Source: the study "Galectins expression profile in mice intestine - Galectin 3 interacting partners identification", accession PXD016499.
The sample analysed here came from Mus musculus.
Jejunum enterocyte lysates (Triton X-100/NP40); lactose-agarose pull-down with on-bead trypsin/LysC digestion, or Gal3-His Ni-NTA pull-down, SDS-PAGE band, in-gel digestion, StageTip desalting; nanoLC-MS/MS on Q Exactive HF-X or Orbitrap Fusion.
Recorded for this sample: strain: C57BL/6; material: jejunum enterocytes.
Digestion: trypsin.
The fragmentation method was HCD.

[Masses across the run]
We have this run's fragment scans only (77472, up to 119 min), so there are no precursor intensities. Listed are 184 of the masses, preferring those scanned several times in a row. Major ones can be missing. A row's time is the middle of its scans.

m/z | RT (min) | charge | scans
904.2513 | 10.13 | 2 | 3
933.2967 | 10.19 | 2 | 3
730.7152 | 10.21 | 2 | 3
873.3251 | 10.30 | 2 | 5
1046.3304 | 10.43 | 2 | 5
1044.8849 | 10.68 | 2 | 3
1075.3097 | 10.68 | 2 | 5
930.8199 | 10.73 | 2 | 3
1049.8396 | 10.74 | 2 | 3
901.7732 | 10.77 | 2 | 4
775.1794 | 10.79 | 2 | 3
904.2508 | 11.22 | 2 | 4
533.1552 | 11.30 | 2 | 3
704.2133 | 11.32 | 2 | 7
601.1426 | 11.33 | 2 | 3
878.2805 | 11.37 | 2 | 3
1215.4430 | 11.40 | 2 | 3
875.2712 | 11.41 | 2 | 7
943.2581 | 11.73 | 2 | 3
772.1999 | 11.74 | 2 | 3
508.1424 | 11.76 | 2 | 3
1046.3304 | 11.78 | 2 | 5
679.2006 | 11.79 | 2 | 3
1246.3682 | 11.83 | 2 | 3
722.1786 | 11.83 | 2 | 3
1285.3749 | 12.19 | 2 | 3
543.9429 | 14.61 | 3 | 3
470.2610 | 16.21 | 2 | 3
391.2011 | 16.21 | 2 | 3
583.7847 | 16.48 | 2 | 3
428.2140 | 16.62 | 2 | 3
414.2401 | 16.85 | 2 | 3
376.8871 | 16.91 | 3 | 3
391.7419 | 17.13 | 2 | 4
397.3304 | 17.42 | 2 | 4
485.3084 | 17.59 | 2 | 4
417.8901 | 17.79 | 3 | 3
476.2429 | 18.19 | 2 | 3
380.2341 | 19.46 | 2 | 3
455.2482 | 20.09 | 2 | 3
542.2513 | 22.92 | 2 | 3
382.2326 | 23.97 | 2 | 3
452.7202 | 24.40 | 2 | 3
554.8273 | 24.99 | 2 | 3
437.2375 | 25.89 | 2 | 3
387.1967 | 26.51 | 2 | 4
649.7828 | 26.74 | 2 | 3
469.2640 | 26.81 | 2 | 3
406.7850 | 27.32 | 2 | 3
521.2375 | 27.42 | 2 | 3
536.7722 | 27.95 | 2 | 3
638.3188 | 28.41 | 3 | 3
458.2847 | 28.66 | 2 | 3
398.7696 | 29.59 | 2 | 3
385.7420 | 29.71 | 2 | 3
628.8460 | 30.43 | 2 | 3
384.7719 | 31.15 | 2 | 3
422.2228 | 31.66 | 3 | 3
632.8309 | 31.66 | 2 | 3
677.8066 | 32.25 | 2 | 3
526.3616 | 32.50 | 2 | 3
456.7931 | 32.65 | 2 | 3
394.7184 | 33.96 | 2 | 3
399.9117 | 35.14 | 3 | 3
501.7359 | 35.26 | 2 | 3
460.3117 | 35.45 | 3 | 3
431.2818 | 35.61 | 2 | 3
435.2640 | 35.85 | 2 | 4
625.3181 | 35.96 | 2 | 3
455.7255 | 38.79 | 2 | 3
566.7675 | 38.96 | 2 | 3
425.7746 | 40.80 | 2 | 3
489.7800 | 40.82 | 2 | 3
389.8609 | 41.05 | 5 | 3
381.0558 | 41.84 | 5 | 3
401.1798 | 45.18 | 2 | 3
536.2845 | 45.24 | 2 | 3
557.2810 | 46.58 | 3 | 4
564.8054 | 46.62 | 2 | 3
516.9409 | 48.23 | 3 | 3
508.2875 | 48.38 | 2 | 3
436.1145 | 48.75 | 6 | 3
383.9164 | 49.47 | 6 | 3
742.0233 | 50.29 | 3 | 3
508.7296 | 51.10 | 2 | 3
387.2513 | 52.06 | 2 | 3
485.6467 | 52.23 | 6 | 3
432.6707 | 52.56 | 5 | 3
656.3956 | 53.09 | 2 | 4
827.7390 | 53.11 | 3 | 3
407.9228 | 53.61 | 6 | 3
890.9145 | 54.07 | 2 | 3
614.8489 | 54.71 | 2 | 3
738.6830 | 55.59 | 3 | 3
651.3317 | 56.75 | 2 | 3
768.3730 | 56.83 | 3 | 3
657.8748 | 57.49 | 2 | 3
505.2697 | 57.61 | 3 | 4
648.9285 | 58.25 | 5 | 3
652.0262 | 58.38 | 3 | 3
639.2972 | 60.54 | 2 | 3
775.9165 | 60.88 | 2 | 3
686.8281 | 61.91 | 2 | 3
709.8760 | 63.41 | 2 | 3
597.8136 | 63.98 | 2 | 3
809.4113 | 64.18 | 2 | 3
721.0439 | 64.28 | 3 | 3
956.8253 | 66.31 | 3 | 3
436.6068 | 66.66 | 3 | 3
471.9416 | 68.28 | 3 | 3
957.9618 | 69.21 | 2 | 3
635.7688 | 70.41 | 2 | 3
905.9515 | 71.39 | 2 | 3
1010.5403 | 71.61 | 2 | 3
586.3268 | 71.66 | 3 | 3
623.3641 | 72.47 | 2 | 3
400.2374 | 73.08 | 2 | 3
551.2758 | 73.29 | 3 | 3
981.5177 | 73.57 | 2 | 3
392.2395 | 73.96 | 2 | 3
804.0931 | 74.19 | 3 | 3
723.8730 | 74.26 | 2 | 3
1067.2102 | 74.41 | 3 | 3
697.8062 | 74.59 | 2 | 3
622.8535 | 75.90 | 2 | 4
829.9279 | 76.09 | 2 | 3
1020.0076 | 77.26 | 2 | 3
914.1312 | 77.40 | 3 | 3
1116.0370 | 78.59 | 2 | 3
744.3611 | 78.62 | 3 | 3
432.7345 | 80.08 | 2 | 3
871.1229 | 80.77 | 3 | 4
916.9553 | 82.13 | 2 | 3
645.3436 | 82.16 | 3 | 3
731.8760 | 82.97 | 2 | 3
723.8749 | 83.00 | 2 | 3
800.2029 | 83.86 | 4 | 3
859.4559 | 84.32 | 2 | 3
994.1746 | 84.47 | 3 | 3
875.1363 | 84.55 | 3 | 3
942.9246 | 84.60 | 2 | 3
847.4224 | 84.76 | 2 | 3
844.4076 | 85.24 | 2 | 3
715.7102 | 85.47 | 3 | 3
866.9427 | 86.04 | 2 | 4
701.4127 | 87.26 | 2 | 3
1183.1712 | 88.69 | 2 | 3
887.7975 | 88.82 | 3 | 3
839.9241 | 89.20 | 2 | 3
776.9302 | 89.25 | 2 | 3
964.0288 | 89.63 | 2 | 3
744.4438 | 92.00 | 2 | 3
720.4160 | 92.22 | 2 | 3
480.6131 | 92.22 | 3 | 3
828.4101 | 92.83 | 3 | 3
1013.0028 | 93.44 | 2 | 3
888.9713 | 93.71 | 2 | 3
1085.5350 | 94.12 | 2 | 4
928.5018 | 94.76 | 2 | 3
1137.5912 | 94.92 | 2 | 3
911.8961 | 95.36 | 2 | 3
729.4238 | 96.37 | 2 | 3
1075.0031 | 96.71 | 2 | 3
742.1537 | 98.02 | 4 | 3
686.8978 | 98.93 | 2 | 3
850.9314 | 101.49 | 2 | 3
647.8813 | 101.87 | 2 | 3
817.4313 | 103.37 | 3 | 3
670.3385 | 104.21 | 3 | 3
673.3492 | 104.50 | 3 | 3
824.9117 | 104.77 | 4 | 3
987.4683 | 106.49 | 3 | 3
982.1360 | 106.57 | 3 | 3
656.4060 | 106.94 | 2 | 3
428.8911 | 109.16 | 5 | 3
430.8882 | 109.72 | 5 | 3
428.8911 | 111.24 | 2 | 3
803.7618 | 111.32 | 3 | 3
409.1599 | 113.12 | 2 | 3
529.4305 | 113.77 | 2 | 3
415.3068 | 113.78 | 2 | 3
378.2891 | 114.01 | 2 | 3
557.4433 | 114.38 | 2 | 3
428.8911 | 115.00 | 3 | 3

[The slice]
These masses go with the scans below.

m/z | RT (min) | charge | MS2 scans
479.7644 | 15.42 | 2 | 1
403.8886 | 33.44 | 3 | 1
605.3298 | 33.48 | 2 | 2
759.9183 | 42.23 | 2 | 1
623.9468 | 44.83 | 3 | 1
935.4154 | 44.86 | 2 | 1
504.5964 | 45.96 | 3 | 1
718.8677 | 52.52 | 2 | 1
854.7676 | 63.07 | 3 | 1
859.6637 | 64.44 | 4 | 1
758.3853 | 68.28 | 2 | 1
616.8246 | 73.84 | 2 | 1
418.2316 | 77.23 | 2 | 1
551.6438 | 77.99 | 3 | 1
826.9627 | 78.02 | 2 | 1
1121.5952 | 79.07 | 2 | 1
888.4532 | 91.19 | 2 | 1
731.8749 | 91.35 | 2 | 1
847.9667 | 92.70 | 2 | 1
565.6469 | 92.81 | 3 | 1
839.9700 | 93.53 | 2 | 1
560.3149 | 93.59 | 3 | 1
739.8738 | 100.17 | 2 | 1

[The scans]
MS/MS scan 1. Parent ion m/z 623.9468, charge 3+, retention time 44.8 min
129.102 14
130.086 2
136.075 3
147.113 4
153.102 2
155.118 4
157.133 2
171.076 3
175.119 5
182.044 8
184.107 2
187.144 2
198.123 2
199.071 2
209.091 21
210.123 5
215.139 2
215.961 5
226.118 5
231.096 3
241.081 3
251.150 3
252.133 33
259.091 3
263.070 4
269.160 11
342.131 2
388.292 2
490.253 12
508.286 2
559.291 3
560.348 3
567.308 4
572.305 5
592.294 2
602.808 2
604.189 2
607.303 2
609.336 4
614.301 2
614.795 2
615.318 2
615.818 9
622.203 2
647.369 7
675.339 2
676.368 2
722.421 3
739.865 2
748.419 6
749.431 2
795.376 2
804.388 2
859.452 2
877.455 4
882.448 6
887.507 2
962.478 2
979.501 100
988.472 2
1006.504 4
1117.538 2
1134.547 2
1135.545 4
Fragment matches:
129.102 y1-H2O
130.086 y1-NH3
147.113 y1
199.071 b2-CH4SO
263.070 b2
388.292 y3
604.189 b5-H2O
615.818 y11-H2O^2
622.203 b5
647.369 y6
675.339 y12^2
739.865 y13^2
748.419 y7
795.376 y14-H2O^2
804.388 y14^2
859.452 y8-H2O
877.455 y8
1006.504 y9
1117.538 y10-H2O
1135.545 y10
Leading candidate: DM[Oxidation]EETIEEETSGDLKK (near certain, 99%)

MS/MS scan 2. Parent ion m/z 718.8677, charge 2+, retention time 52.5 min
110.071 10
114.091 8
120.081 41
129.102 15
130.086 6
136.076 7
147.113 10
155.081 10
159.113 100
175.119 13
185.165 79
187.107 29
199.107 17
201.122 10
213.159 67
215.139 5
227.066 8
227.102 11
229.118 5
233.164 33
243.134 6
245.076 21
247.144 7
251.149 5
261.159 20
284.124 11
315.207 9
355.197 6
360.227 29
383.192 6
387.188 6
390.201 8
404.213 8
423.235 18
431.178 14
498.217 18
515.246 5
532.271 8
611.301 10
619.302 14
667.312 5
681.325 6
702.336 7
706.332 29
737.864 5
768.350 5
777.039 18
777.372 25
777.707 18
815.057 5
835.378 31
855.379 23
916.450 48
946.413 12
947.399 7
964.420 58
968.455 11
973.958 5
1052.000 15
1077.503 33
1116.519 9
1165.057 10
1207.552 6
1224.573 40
Fragment matches:
120.081 imm(F)
129.102 y1-H2O
130.086 y1-NH3
147.113 y1
185.165 a2
213.159 b2
215.139 LE-CO internal
233.164 FL-CO internal
243.134 LE internal
247.144 VF internal
261.159 FL internal
360.227 b3
387.188 y3-NH3
390.201 FLE internal
404.213 y3
515.246 y4-NH3
532.271 y4
619.302 y5
706.332 y6
835.378 y7
946.413 y8-H2O
947.399 y8-NH3
964.420 y8
1077.503 y9
1207.552 y10-NH3
1224.573 y10
Leading candidate: IVFLEESSQQEK (near certain, 99%)
Probable co-eluting peptide: SVEDLPEGVDPSRKEEHLSTEDFTR (4+, m/z 718.85): y1 175.119, b2 187.107, y3 423.235, b4 431.178, y6 768.350, y7 855.379

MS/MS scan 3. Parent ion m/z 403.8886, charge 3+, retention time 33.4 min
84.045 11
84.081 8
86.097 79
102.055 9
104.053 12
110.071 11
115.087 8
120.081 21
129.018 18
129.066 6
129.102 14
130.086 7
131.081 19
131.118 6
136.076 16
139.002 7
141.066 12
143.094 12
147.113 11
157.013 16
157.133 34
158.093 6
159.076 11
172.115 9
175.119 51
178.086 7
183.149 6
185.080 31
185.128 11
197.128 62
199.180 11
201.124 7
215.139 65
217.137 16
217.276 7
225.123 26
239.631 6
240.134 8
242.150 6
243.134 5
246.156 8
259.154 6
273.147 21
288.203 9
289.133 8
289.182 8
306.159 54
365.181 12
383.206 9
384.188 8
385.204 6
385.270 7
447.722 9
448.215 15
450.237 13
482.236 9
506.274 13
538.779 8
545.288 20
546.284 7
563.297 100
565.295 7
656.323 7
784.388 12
Fragment matches:
84.045 imm(Q-NH3)
86.097 imm(L/I)
110.071 imm(H)
157.133 a2
158.093 y1-NH3
175.119 y1
185.128 b2
246.156 y2
384.188 y6-NH3^2
448.215 y7-NH3^2
656.323 y5
784.388 y6
Leading candidate: ALLQQC[Carbamidomethyl]LHAR (near certain, 98%)

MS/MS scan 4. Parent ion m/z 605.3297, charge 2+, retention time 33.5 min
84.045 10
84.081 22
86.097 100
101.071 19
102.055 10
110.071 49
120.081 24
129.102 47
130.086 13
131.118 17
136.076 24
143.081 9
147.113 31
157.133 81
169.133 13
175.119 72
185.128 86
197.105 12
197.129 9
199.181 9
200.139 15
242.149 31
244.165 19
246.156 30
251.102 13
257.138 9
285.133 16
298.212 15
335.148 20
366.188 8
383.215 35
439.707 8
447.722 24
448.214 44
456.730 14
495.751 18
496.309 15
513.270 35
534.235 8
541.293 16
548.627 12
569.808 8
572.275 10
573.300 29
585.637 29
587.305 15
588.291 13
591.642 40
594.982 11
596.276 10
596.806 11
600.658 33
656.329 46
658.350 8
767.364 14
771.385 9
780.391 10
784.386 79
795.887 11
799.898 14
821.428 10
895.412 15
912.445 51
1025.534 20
The same neutral mass as scan 3, in a different charge state and at about the same time. Recurring here: that scan's b2, y1, y2, y5 and y6.
Fragment matches:
84.045 imm(Q-NH3)
86.097 imm(L/I)
101.071 imm(Q)
110.071 imm(H)
157.133 a2
175.119 y1
185.128 b2
242.149 LQ internal
246.156 y2
298.212 b3
366.188 y3-NH3
383.215 y3
448.214 y7-NH3^2
456.730 y7^2
513.270 y8^2
569.808 y9^2
656.329 y5
767.364 y6-NH3
784.386 y6
895.412 y7-NH3
912.445 y7
1025.534 y8
Leading candidate: ALLQQC[Carbamidomethyl]LHAR (near certain, 99%)

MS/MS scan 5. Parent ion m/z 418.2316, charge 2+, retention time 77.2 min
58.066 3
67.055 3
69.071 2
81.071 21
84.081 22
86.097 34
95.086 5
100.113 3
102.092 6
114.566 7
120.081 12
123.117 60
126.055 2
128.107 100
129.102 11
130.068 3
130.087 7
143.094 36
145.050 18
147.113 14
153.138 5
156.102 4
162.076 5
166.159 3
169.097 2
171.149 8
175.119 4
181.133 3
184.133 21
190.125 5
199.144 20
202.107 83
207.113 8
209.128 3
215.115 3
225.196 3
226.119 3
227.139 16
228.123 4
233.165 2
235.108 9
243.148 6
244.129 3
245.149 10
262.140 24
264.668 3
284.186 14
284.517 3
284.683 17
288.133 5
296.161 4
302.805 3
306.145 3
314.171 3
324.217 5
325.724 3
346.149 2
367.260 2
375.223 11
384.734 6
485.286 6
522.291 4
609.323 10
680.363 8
Fragment matches:
84.081 imm(K-NH3)
86.097 imm(L/I)
120.081 imm(F)
128.107 a1
129.102 y1-H2O
130.087 y1-NH3
147.113 y1
156.102 b1
199.144 a2
209.128 b2-H2O
227.139 b2
244.129 y2-H2O
262.140 y2
288.133 ASF-H2O internal
296.161 b3-H2O
306.145 ASF internal
314.171 b3
375.223 y3
522.291 y4
609.323 y5
680.363 y6
Leading candidate: [Acetyl]-IASFLDK (very likely, 90%)

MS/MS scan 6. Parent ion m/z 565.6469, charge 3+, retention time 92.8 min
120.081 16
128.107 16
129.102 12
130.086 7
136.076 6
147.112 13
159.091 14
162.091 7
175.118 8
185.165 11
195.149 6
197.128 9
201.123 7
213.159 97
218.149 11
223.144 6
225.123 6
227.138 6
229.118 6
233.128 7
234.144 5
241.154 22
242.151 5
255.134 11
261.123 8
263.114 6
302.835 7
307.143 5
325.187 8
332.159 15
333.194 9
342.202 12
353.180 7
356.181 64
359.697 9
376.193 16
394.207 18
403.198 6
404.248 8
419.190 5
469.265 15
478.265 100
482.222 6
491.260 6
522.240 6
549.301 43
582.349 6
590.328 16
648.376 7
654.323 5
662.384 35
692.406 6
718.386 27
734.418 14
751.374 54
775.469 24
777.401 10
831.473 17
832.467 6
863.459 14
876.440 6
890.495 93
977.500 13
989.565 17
Fragment matches:
120.081 imm(F)
129.102 y1-H2O
130.086 y1-NH3
147.112 y1
159.091 imm(W)
263.114 b2-H2O
325.187 PVQ internal
333.194 y2
359.697 b6^2
376.193 y6^2
394.207 b3
419.190 PSSF internal
491.260 b4
590.328 b5
654.323 y5
718.386 b6
751.374 y6
831.473 b7
Leading candidate: [Acetyl]-THLPVQLLPSSFWK (very likely, 85%)

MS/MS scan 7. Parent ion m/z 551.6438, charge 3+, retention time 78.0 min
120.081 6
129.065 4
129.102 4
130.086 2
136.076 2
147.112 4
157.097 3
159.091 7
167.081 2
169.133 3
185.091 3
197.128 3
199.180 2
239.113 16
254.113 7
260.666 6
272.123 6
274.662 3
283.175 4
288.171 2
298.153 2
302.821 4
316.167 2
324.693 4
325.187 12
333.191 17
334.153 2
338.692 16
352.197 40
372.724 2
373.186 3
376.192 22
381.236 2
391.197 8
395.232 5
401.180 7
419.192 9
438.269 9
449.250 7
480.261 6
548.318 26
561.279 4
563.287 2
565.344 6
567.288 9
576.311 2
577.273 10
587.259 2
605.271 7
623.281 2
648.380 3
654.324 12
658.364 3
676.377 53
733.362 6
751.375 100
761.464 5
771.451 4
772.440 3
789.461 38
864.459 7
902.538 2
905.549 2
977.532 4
Against scan 6, this peptide measures about 42.01 Da lighter. Recurring here: scan 6's y1, y2, y5, y6 and y6^2. Shifted by that mass, divided by the ion's charge: that scan's b3 to 352.197, b4 to 449.250, b5 to 548.318, b6 to 676.377, b6^2 to 338.692.
Fragment matches:
120.081 imm(F)
129.102 y1-H2O
130.086 y1-NH3
147.112 y1
157.097 PS-CO internal
159.091 imm(W)
167.081 PS-H2O internal
169.133 PV-CO internal
185.091 PS internal
197.128 PV internal
239.113 b2
254.113 PSS-H2O internal
272.123 PSS internal
274.662 b5^2
316.167 y2-NH3
325.187 PVQ internal
333.191 y2
334.153 FW internal
338.692 b6^2
352.197 b3
376.192 y6^2
395.232 b7^2
419.192 PSSF internal
438.269 LPVQ internal
449.250 b4
480.261 y3
548.318 b5
567.288 y4
605.271 PSSFW internal
648.380 a6
654.324 y5
658.364 b6-H2O
676.377 b6
733.362 y6-H2O
751.375 y6
761.464 a7
771.451 b7-H2O
772.440 b7-NH3
789.461 b7
864.459 y7
902.538 b8
977.532 y8
Leading candidate: THLPVQLLPSSFWK (near certain, 99%)

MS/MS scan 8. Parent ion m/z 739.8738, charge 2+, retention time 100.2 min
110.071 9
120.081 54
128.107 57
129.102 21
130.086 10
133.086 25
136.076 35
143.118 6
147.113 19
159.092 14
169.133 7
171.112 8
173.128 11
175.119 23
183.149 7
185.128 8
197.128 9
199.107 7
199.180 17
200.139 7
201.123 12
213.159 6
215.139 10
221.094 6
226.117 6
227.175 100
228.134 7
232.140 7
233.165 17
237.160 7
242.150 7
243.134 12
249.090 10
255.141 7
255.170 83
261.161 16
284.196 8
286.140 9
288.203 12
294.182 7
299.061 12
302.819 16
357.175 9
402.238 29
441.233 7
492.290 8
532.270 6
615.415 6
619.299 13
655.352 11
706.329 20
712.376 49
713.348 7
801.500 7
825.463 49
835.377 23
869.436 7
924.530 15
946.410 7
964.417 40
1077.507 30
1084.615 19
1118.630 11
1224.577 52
Relative to scan 2, this peptide measures about 42.01 Da heavier. The peaks in common include that scan's y1, y4, y5, y6, y7, y8, y9 and y10. Moved by the same mass: that scan's b2 to 255.170, b3 to 402.238.
Fragment matches:
120.081 imm(F)
128.107 a1
129.102 y1-H2O
130.086 y1-NH3
147.113 y1
215.139 LE-CO internal
227.175 a2
233.165 FL-CO internal
237.160 b2-H2O
243.134 LE internal
255.170 b2
261.161 FL internal
402.238 b3
532.270 y4
619.299 y5
706.329 y6
835.377 y7
946.410 y8-H2O
964.417 y8
1077.507 y9
1224.577 y10
Leading candidate: [Acetyl]-IVFLEESSQQEK (toss-up, 60%)

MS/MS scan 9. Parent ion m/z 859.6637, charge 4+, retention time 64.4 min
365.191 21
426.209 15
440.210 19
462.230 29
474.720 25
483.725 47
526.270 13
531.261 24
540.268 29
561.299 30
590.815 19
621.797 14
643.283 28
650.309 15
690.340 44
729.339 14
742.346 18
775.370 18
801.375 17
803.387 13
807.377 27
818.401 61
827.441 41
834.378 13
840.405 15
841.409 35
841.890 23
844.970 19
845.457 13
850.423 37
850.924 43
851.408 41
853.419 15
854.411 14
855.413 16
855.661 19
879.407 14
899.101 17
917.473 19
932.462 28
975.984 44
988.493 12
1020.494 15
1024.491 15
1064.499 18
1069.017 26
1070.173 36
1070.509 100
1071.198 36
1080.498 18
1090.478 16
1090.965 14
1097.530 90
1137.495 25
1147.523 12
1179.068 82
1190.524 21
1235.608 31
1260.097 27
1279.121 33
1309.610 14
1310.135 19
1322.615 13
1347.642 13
Fragment matches:
365.191 b3
440.210 b7^2
462.230 y4
474.720 b8-H2O^2
483.725 b8^2
531.261 b9-H2O^2
540.268 b9^2
561.299 y5
621.797 b10^2
643.283 b5
650.309 b11^2
690.340 y6
742.346 b6
801.375 y7-NH3
818.401 y7
840.405 b21^3
841.890 b14-H2O^2
855.413 precursor-NH3^4
855.661 precursor-NH3^4 iso1
879.407 b7
917.473 y8
932.462 y16^2
975.984 y17^2
988.493 y9
1024.491 y26^3
1069.017 y18^2
1070.173 y27^3
1070.509 y27^3 iso1
1097.530 y19^2
1179.068 y20^2
1235.608 y21^2
1260.097 b21^2
1279.121 y22^2
1309.610 b22^2
1347.642 y23^2
Leading candidate: VQHYDVHSLYGWSQTRPTYEAVQEVTGER (near certain, 99%)

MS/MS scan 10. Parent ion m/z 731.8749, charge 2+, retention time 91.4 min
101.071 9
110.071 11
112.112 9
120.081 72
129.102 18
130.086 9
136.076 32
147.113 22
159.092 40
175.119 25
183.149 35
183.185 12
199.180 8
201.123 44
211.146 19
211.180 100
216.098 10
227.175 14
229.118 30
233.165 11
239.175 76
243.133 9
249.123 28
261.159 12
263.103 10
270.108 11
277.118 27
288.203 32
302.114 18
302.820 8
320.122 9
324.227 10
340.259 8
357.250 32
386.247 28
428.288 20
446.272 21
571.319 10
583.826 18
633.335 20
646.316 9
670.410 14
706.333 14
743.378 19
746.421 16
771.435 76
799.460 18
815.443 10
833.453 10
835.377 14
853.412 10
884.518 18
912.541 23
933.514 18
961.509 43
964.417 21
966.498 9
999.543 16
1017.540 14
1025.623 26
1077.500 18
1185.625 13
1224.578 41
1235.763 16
Relative to scan 2, this peptide measures about 26.01 Da heavier. Shared peaks include that scan's y1, y6, y7, y8, y9 and y10. Shifted by that mass: scan 2's b2 to 239.175, b3 to 386.247.
Fragment matches:
101.071 imm(Q)
112.112 a1
120.081 imm(F)
129.102 y1-H2O
130.086 y1-NH3
147.113 y1
211.180 a2
239.175 b2
386.247 b3
706.333 y6
835.377 y7
964.417 y8
1077.500 y9
1224.578 y10
Leading candidate: [Delta:H(2)C(2)]-IVFLEESSQQEK (likely, 70%)

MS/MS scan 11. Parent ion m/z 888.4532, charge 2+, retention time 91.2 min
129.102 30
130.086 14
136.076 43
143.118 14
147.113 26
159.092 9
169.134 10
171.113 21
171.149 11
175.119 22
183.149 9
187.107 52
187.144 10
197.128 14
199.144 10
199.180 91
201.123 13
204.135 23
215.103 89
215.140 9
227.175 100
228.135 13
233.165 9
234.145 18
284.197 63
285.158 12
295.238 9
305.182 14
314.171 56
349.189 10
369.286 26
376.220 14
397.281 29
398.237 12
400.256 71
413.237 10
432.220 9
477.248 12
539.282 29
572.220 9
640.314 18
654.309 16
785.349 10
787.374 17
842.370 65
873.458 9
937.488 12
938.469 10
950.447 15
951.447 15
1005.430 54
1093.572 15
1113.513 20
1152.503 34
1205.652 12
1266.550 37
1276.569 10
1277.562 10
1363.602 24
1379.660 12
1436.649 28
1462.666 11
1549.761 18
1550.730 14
Fragment matches:
129.102 y1-H2O
130.086 y1-NH3
136.076 imm(Y)
143.118 LG-CO internal
147.113 y1
171.113 LG internal
199.180 a2
227.175 b2
228.135 LN internal
234.145 y2
284.197 LLG internal
285.158 GLN internal
305.182 y3
369.286 a4
376.220 y4
397.281 b4
398.237 LGLN internal
539.282 y5
654.309 y6
785.349 y7
842.370 y8
1005.430 y9
1152.503 y10
1266.550 y11
1436.649 y13
Leading candidate: ILLGLNFYGMDYAASK (near certain, 99%)
Probable co-eluting peptide: DVVVSYYYFYQMAK (2+, m/z 888.42): b2 215.103, b3 314.171, y3 349.189, b4 413.237, y4 477.248, y5 640.314, y7 950.447, y8 1113.513, y9 1276.569, y10 1363.602, y11 1462.666

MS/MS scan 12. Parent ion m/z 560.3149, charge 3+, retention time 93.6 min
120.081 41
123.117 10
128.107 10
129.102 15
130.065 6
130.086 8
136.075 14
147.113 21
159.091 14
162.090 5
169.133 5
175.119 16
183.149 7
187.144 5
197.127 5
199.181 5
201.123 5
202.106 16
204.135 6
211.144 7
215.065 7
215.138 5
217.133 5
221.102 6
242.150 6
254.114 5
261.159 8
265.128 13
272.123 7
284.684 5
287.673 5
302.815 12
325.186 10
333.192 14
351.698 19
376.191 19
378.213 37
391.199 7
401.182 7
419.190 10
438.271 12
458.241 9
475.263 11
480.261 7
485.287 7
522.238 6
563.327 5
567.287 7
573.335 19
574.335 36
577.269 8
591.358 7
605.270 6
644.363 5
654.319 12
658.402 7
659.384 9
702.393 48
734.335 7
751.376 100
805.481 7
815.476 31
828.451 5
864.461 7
Compared with scan 7, this peptide measures about 26.01 Da heavier. The peaks in common include scan 7's y1, y2, y3, y4, y5, y6, y6^2 and y7. Shifted by that mass, divided by the ion's charge: scan 7's b2 to 265.128, b3 to 378.213, b4 to 475.263, b5 to 574.335, b5^2 to 287.673.
Fragment matches:
120.081 imm(F)
129.102 y1-H2O
130.086 y1-NH3
147.113 y1
159.091 imm(W)
169.133 PV-CO internal
183.149 LP-CO internal
197.127 PV internal
211.144 LP internal
242.150 QL internal
254.114 PSS-H2O internal
265.128 b2
272.123 PSS internal
287.673 b5^2
325.186 PVQ internal
333.192 y2
351.698 b6^2
376.191 y6^2
378.213 b3
419.190 PSSF internal
438.271 LPVQ internal
475.263 b4
480.261 y3
567.287 y4
574.335 b5
605.270 PSSFW internal
654.319 y5
702.393 b6
751.376 y6
815.476 b7
864.461 y7
Leading candidate: [Delta:H(2)C(2)]-THLPVQLLPSSFWK (very likely, 85%)

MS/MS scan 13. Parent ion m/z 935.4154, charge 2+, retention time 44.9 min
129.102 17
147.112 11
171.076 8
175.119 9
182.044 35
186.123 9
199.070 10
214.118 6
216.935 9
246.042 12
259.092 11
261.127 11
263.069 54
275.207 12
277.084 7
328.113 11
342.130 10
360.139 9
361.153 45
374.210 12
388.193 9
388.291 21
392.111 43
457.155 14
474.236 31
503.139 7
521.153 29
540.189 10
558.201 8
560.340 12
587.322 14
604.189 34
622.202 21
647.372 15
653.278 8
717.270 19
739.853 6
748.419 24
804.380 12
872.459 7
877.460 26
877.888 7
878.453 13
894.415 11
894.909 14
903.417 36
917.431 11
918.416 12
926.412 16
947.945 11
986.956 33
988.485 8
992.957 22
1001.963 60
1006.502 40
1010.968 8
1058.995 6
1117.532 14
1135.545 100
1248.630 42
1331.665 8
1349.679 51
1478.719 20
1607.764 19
The same neutral mass as scan 1, in a different charge state and at about the same time. The peaks in common include that scan's y1, y3, y6, y7, y8, y9, y10 and y14^2.
Fragment matches:
129.102 y1-H2O
147.112 y1
199.070 b2-CH4SO
259.092 EE internal
263.069 b2
275.207 y2
277.084 M[Oxidation]E internal
328.113 b3-CH4SO
342.130 EET-H2O internal
360.139 EET internal
388.291 y3
392.111 b3
457.155 b4-CH4SO
503.139 b4-H2O
521.153 b4
558.201 b5-CH4SO
560.340 y5
604.189 b5-H2O
622.202 b5
647.372 y6
717.270 b6-H2O
748.419 y7
804.380 y14^2
877.460 y8
903.417 precursor-CH4SO^2
926.412 precursor-H2O^2
988.485 y9-H2O
1006.502 y9
1117.532 y10-H2O
1135.545 y10
1248.630 y11
1331.665 y12-H2O
1349.679 y12
1478.719 y13
1607.764 y14
Leading candidate: DM[Oxidation]EETIEEETSGDLKK (near certain, 99%)

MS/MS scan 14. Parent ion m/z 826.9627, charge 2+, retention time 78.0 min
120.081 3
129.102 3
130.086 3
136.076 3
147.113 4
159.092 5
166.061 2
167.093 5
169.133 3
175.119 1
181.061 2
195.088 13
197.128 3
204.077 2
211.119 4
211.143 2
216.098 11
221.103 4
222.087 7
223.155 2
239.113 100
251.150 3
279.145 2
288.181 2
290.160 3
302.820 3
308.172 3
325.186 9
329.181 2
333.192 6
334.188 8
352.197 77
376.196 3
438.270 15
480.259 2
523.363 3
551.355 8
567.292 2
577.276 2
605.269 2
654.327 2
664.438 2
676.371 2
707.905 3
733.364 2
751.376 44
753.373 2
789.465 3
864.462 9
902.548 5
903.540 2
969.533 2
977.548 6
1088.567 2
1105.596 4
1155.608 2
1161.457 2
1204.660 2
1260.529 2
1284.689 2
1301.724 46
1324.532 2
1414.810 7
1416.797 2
The same neutral mass as scan 7, at another charge and at about the same time. Recurring here: scan 7's y1, y2, y3, y4, y5, y6, y7 and y8.
Fragment matches:
120.081 imm(F)
129.102 y1-H2O
130.086 y1-NH3
147.113 y1
159.092 imm(W)
169.133 PV-CO internal
197.128 PV internal
211.119 a2
211.143 LP internal
221.103 b2-H2O
223.155 HL-CO internal
239.113 b2
251.150 HL internal
325.186 PVQ internal
333.192 y2
334.188 b3-H2O
352.197 b3
438.270 LPVQ internal
480.259 y3
551.355 PVQLL internal
567.292 y4
605.269 PSSFW internal
654.327 y5
676.371 b6
707.905 y12^2
733.364 y6-H2O
751.376 y6
789.465 b7
864.462 y7
902.548 b8
977.548 y8
1088.567 y9-NH3
1105.596 y9
1204.660 y10
1284.689 y11-NH3
1301.724 y11
1414.810 y12
Leading candidate: THLPVQLLPSSFWK (near certain, 99%)

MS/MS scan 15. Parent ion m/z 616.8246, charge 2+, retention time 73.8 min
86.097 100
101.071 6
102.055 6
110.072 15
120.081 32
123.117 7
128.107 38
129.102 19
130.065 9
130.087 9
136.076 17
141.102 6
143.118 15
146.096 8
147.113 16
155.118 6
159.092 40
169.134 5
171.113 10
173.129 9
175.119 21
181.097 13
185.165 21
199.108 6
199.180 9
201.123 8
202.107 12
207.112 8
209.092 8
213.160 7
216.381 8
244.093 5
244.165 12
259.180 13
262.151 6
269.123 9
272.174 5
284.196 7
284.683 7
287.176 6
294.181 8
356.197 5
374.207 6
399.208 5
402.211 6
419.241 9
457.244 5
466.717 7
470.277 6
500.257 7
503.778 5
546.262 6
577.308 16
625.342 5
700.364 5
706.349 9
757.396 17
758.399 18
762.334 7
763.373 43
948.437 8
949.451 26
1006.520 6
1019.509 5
Fragment matches:
86.097 imm(L/I)
102.055 imm(E)
120.081 imm(F)
143.118 a2
159.092 imm(W)
171.113 b2
175.119 y1
181.097 TP-H2O internal
199.108 TP internal
244.093 GEG internal
284.196 b3
402.211 y3-NH3
419.241 y3
466.717 y8-NH3^2
470.277 b4
577.308 y5
706.349 y6
763.373 y7
949.451 y8
Leading candidate: LGIWGEGTPFR (near certain, 99%)

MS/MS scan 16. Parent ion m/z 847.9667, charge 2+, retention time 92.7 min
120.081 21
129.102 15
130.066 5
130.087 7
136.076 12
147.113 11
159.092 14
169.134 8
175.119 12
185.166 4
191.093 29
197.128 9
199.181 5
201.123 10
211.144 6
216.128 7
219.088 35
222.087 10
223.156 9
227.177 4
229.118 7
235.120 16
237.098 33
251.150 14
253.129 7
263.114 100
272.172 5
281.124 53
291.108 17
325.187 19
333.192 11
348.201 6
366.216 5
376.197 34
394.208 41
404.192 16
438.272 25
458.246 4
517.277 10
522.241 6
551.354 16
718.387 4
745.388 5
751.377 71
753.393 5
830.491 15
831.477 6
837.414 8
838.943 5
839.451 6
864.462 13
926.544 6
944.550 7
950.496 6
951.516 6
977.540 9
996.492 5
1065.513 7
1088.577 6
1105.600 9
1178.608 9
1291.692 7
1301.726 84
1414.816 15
Same neutral mass as scan 6, at another charge and at about the same time. Shared peaks include that scan's b3, b6, b7, y1, y2 and y6.
Fragment matches:
120.081 imm(F)
129.102 y1-H2O
130.087 y1-NH3
147.113 y1
159.092 imm(W)
169.134 PV-CO internal
197.128 PV internal
199.181 LL-CO internal
211.144 LP internal
223.156 HL-CO internal
227.177 LL internal
251.150 HL internal
253.129 a2
263.114 b2-H2O
281.124 b2
325.187 PVQ internal
333.192 y2
348.201 HLP internal
366.216 a3
376.197 b3-H2O
394.208 b3
438.272 LPVQ internal
551.354 PVQLL internal
718.387 b6
751.377 y6
831.477 b7
839.451 precursor-NH3^2
864.462 y7
926.544 b8-H2O
944.550 b8
977.540 y8
1088.577 y9-NH3
1105.600 y9
1301.726 y11
1414.816 y12
Leading candidate: [Acetyl]-THLPVQLLPSSFWK (very likely, 85%)

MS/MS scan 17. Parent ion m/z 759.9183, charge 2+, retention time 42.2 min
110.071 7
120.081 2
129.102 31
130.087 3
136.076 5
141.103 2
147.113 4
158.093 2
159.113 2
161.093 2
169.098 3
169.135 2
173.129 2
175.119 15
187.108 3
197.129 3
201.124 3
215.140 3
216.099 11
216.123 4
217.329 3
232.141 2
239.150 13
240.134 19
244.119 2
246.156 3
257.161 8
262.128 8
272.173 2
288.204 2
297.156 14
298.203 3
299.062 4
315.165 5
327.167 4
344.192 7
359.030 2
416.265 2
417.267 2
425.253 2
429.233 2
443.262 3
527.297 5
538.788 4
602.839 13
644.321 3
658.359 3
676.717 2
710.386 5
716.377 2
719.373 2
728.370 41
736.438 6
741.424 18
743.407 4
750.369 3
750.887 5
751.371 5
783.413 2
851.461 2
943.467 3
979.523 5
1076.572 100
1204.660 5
Fragment matches:
136.076 imm(Y)
158.093 y1-NH3
159.113 a2
169.098 b2-H2O
173.129 LS-CO internal
175.119 y1
187.108 b2
201.124 LS internal
216.099 SQ internal
257.161 y2-NH3
297.156 b3-H2O
315.165 b3
344.192 y3-NH3
425.253 b4-H2O
443.262 b4
538.788 y10^2
602.839 y11^2
658.359 y12-NH3^2
710.386 y13^2
736.438 y6
783.413 b8
851.461 y7
979.523 y9
1076.572 y10
1204.660 y11
Leading candidate: VSQKPGADYVLSVR (near certain, 99%)

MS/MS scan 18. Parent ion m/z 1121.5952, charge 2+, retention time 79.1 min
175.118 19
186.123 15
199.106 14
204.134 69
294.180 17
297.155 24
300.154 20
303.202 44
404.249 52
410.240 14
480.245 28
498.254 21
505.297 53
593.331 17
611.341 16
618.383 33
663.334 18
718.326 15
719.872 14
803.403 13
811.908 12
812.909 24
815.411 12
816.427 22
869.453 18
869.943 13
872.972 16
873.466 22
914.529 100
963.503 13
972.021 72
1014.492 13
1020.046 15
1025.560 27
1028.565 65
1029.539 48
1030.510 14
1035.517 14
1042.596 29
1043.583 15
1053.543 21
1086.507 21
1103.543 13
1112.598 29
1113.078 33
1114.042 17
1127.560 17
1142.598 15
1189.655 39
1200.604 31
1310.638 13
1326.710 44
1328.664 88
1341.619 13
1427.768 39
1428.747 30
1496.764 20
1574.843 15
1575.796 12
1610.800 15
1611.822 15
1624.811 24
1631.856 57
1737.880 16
Fragment matches:
186.123 y2-H2O
199.106 PT internal
204.134 y2
297.155 QPA internal
300.154 b3
303.202 y3
404.249 y4
410.240 PAQL internal
480.245 b5-H2O
498.254 b5
505.297 y5
593.331 b6-H2O
611.341 b6
618.383 y6
812.909 b15^2
816.427 y15^2
869.453 b16^2
872.972 y16^2
873.466 y16^2 iso1
914.529 y9
963.503 y18-NH3^2
972.021 y18^2
1020.046 b19^2
1025.560 y10-NH3
1028.565 y19^2
1035.517 b10-H2O
1042.596 y10
1053.543 b10
1112.598 precursor-H2O^2
1113.078 precursor-NH3^2
1189.655 y11
1200.604 b11
1310.638 b12-H2O
1326.710 y12
1328.664 b12
1427.768 y13
1496.764 b14
1574.843 y14
1624.811 b15
1631.856 y15
1737.880 b16
Leading candidate: ADLPTLGFTHFQPAQLTTVGK (near certain, 99%)

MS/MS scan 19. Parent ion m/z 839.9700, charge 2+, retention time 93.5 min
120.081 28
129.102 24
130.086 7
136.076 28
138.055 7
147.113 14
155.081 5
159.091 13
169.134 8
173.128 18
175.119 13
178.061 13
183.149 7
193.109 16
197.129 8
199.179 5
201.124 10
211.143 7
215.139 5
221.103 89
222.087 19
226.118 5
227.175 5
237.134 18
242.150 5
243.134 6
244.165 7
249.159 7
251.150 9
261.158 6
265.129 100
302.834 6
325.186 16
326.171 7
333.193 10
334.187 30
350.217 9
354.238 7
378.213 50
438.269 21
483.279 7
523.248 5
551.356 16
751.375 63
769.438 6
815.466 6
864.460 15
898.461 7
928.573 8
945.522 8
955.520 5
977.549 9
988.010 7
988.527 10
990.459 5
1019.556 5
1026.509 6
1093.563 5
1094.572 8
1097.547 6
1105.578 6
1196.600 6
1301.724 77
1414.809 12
Same neutral mass as scan 12, in a different charge state and at about the same time. Shared peaks include scan 12's b2, b3, y1, y2, y6 and y7.
Fragment matches:
120.081 imm(F)
129.102 y1-H2O
130.086 y1-NH3
147.113 y1
159.091 imm(W)
169.134 PV-CO internal
183.149 LP-CO internal
197.129 PV internal
199.179 LL-CO internal
211.143 LP internal
227.175 LL internal
237.134 a2
242.150 QL internal
251.150 HL internal
265.129 b2
325.186 PVQ internal
333.193 y2
350.217 a3
378.213 b3
438.269 LPVQ internal
551.356 PVQLL internal
751.375 y6
864.460 y7
977.549 y8
1301.724 y11
1414.809 y12
Leading candidate: [Delta:H(2)C(2)]-THLPVQLLPSSFWK (likely, 75%)

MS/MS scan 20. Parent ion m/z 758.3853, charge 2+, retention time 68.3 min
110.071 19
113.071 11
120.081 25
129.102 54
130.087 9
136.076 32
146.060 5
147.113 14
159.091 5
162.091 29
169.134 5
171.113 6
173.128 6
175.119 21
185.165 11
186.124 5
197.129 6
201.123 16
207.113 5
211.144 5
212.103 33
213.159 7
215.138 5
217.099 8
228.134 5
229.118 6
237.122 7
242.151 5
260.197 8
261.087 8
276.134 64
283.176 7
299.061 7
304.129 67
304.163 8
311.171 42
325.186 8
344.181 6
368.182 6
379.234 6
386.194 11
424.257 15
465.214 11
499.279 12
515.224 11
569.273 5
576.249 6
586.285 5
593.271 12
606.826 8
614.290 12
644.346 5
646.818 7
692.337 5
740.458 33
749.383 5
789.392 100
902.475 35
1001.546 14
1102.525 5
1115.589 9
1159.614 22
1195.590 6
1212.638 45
Fragment matches:
129.102 y1-H2O
130.087 y1-NH3
136.076 imm(Y)
147.113 y1
162.091 a1
169.134 PV-CO internal
185.165 VL-CO internal
186.124 y2-H2O
197.129 PV internal
211.144 LP internal
212.103 NP internal
213.159 VL internal
228.134 VQ internal
276.134 a2
304.129 b2
311.171 PNV internal
325.186 PVQ internal
386.194 y7-H2O^2
424.257 PNVL internal
465.214 y4
515.224 b4
576.249 y5-NH3
593.271 y5
606.826 y11^2
614.290 b5
692.337 y6
749.383 precursor-H2O^2
789.392 y7
902.475 y8
1001.546 y9
1115.589 y10
1212.638 y11
Leading candidate: [Delta:H(2)C(2)]-YNPNVLPVQC[Carbamidomethyl]TGK (very likely, 85%)

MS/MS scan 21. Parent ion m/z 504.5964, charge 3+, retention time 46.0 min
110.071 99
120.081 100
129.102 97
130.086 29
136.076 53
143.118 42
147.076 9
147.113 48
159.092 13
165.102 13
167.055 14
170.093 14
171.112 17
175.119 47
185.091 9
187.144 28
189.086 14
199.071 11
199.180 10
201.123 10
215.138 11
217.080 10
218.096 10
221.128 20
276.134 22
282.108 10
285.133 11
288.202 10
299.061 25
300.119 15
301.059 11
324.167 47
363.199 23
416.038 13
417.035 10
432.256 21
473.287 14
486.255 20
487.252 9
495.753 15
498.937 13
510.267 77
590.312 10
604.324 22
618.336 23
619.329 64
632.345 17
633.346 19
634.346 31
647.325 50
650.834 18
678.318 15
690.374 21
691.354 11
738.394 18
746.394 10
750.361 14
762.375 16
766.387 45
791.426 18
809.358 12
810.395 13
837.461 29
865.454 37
Fragment matches:
110.071 imm(H)
120.081 imm(F)
136.076 imm(Y)
175.119 y1
189.086 TS internal
285.133 HF internal
324.167 y5^2
363.199 y3
510.267 y4
647.325 y5
738.394 a6
746.394 y6
766.387 b6
837.461 a7
865.454 b7
Leading candidate: IRDYAFVHFTSR (near certain, 99%)

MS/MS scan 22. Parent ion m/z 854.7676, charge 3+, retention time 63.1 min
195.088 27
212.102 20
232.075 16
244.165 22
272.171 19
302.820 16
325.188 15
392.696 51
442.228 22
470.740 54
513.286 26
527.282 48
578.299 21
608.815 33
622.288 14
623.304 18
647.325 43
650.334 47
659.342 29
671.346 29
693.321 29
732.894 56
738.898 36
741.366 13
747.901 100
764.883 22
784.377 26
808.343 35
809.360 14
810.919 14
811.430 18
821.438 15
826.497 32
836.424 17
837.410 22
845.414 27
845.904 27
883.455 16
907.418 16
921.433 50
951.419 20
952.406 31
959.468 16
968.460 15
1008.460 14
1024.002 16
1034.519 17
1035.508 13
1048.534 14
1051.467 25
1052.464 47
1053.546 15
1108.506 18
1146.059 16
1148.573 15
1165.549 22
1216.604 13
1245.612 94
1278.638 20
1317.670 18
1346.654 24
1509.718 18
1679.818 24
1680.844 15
Fragment matches:
195.088 b2
212.102 PN internal
325.188 PNI internal
392.696 b8^2
442.228 b9^2
470.740 b10^2
527.282 b11^2
608.815 b12^2
622.288 y6
623.304 y12^2
647.325 b7
650.334 b13-H2O^2
659.342 b13^2
693.321 y7
764.883 b15^2
784.377 b8
808.343 y8
821.438 b16^2
883.455 b9
921.433 y9
1034.519 y10
1053.546 b11
1148.573 y11
1216.604 b12
1245.612 y12
1317.670 b13
1346.654 y13
1509.718 y14
1679.818 y16
Leading candidate: HGGPGLQHVGLYTPNIIDASEGMAK (near certain, 99%)

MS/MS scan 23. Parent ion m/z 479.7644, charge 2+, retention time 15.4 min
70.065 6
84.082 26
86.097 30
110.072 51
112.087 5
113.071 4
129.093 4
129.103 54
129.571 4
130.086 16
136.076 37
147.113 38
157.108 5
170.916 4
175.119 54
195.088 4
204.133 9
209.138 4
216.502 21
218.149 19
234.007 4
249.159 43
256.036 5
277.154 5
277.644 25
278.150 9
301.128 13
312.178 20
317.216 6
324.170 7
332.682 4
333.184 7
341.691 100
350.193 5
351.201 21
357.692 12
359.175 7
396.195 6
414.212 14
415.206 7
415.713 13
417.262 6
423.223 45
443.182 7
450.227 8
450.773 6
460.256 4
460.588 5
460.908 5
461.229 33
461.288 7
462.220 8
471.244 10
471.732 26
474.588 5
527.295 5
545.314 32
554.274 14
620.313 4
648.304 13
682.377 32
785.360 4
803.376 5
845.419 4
Fragment matches:
84.082 imm(K-NH3)
86.097 imm(L/I)
110.072 imm(H)
112.087 imm(R-NH3)
129.103 y1-H2O
130.086 y1-NH3
136.076 imm(Y)
147.113 y1
249.159 a2
277.154 b2
301.128 YH internal
341.691 y5^2
414.212 b3
417.262 y3
423.223 y6^2
545.314 y4
682.377 y5
Leading candidate: IYHQNRK (very likely, 95%)

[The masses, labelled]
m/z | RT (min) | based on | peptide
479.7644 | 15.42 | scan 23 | IYHQNRK
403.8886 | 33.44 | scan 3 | ALLQQC[Carbamidomethyl]LHAR
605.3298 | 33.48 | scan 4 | ALLQQC[Carbamidomethyl]LHAR
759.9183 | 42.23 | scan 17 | VSQKPGADYVLSVR
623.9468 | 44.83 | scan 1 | DM[Oxidation]EETIEEETSGDLKK
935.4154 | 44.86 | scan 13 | DM[Oxidation]EETIEEETSGDLKK
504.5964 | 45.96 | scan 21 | IRDYAFVHFTSR
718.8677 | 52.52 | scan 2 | IVFLEESSQQEK
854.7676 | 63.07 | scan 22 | HGGPGLQHVGLYTPNIIDASEGMAK
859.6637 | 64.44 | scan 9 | VQHYDVHSLYGWSQTRPTYEAVQEVTGER
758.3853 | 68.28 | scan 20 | [Delta:H(2)C(2)]-YNPNVLPVQC[Carbamidomethyl]TGK
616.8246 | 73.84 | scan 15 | LGIWGEGTPFR
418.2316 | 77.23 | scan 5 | [Acetyl]-IASFLDK
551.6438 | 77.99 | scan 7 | THLPVQLLPSSFWK
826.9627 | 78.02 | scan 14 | THLPVQLLPSSFWK
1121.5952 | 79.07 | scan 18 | ADLPTLGFTHFQPAQLTTVGK
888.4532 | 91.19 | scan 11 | ILLGLNFYGMDYAASK
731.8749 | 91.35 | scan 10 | [Delta:H(2)C(2)]-IVFLEESSQQEK (uncertain)
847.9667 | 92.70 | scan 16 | [Acetyl]-THLPVQLLPSSFWK
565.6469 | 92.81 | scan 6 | [Acetyl]-THLPVQLLPSSFWK
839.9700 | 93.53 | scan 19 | [Delta:H(2)C(2)]-THLPVQLLPSSFWK (uncertain)
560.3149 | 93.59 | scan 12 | [Delta:H(2)C(2)]-THLPVQLLPSSFWK
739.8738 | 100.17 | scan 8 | [Acetyl]-IVFLEESSQQEK (uncertain)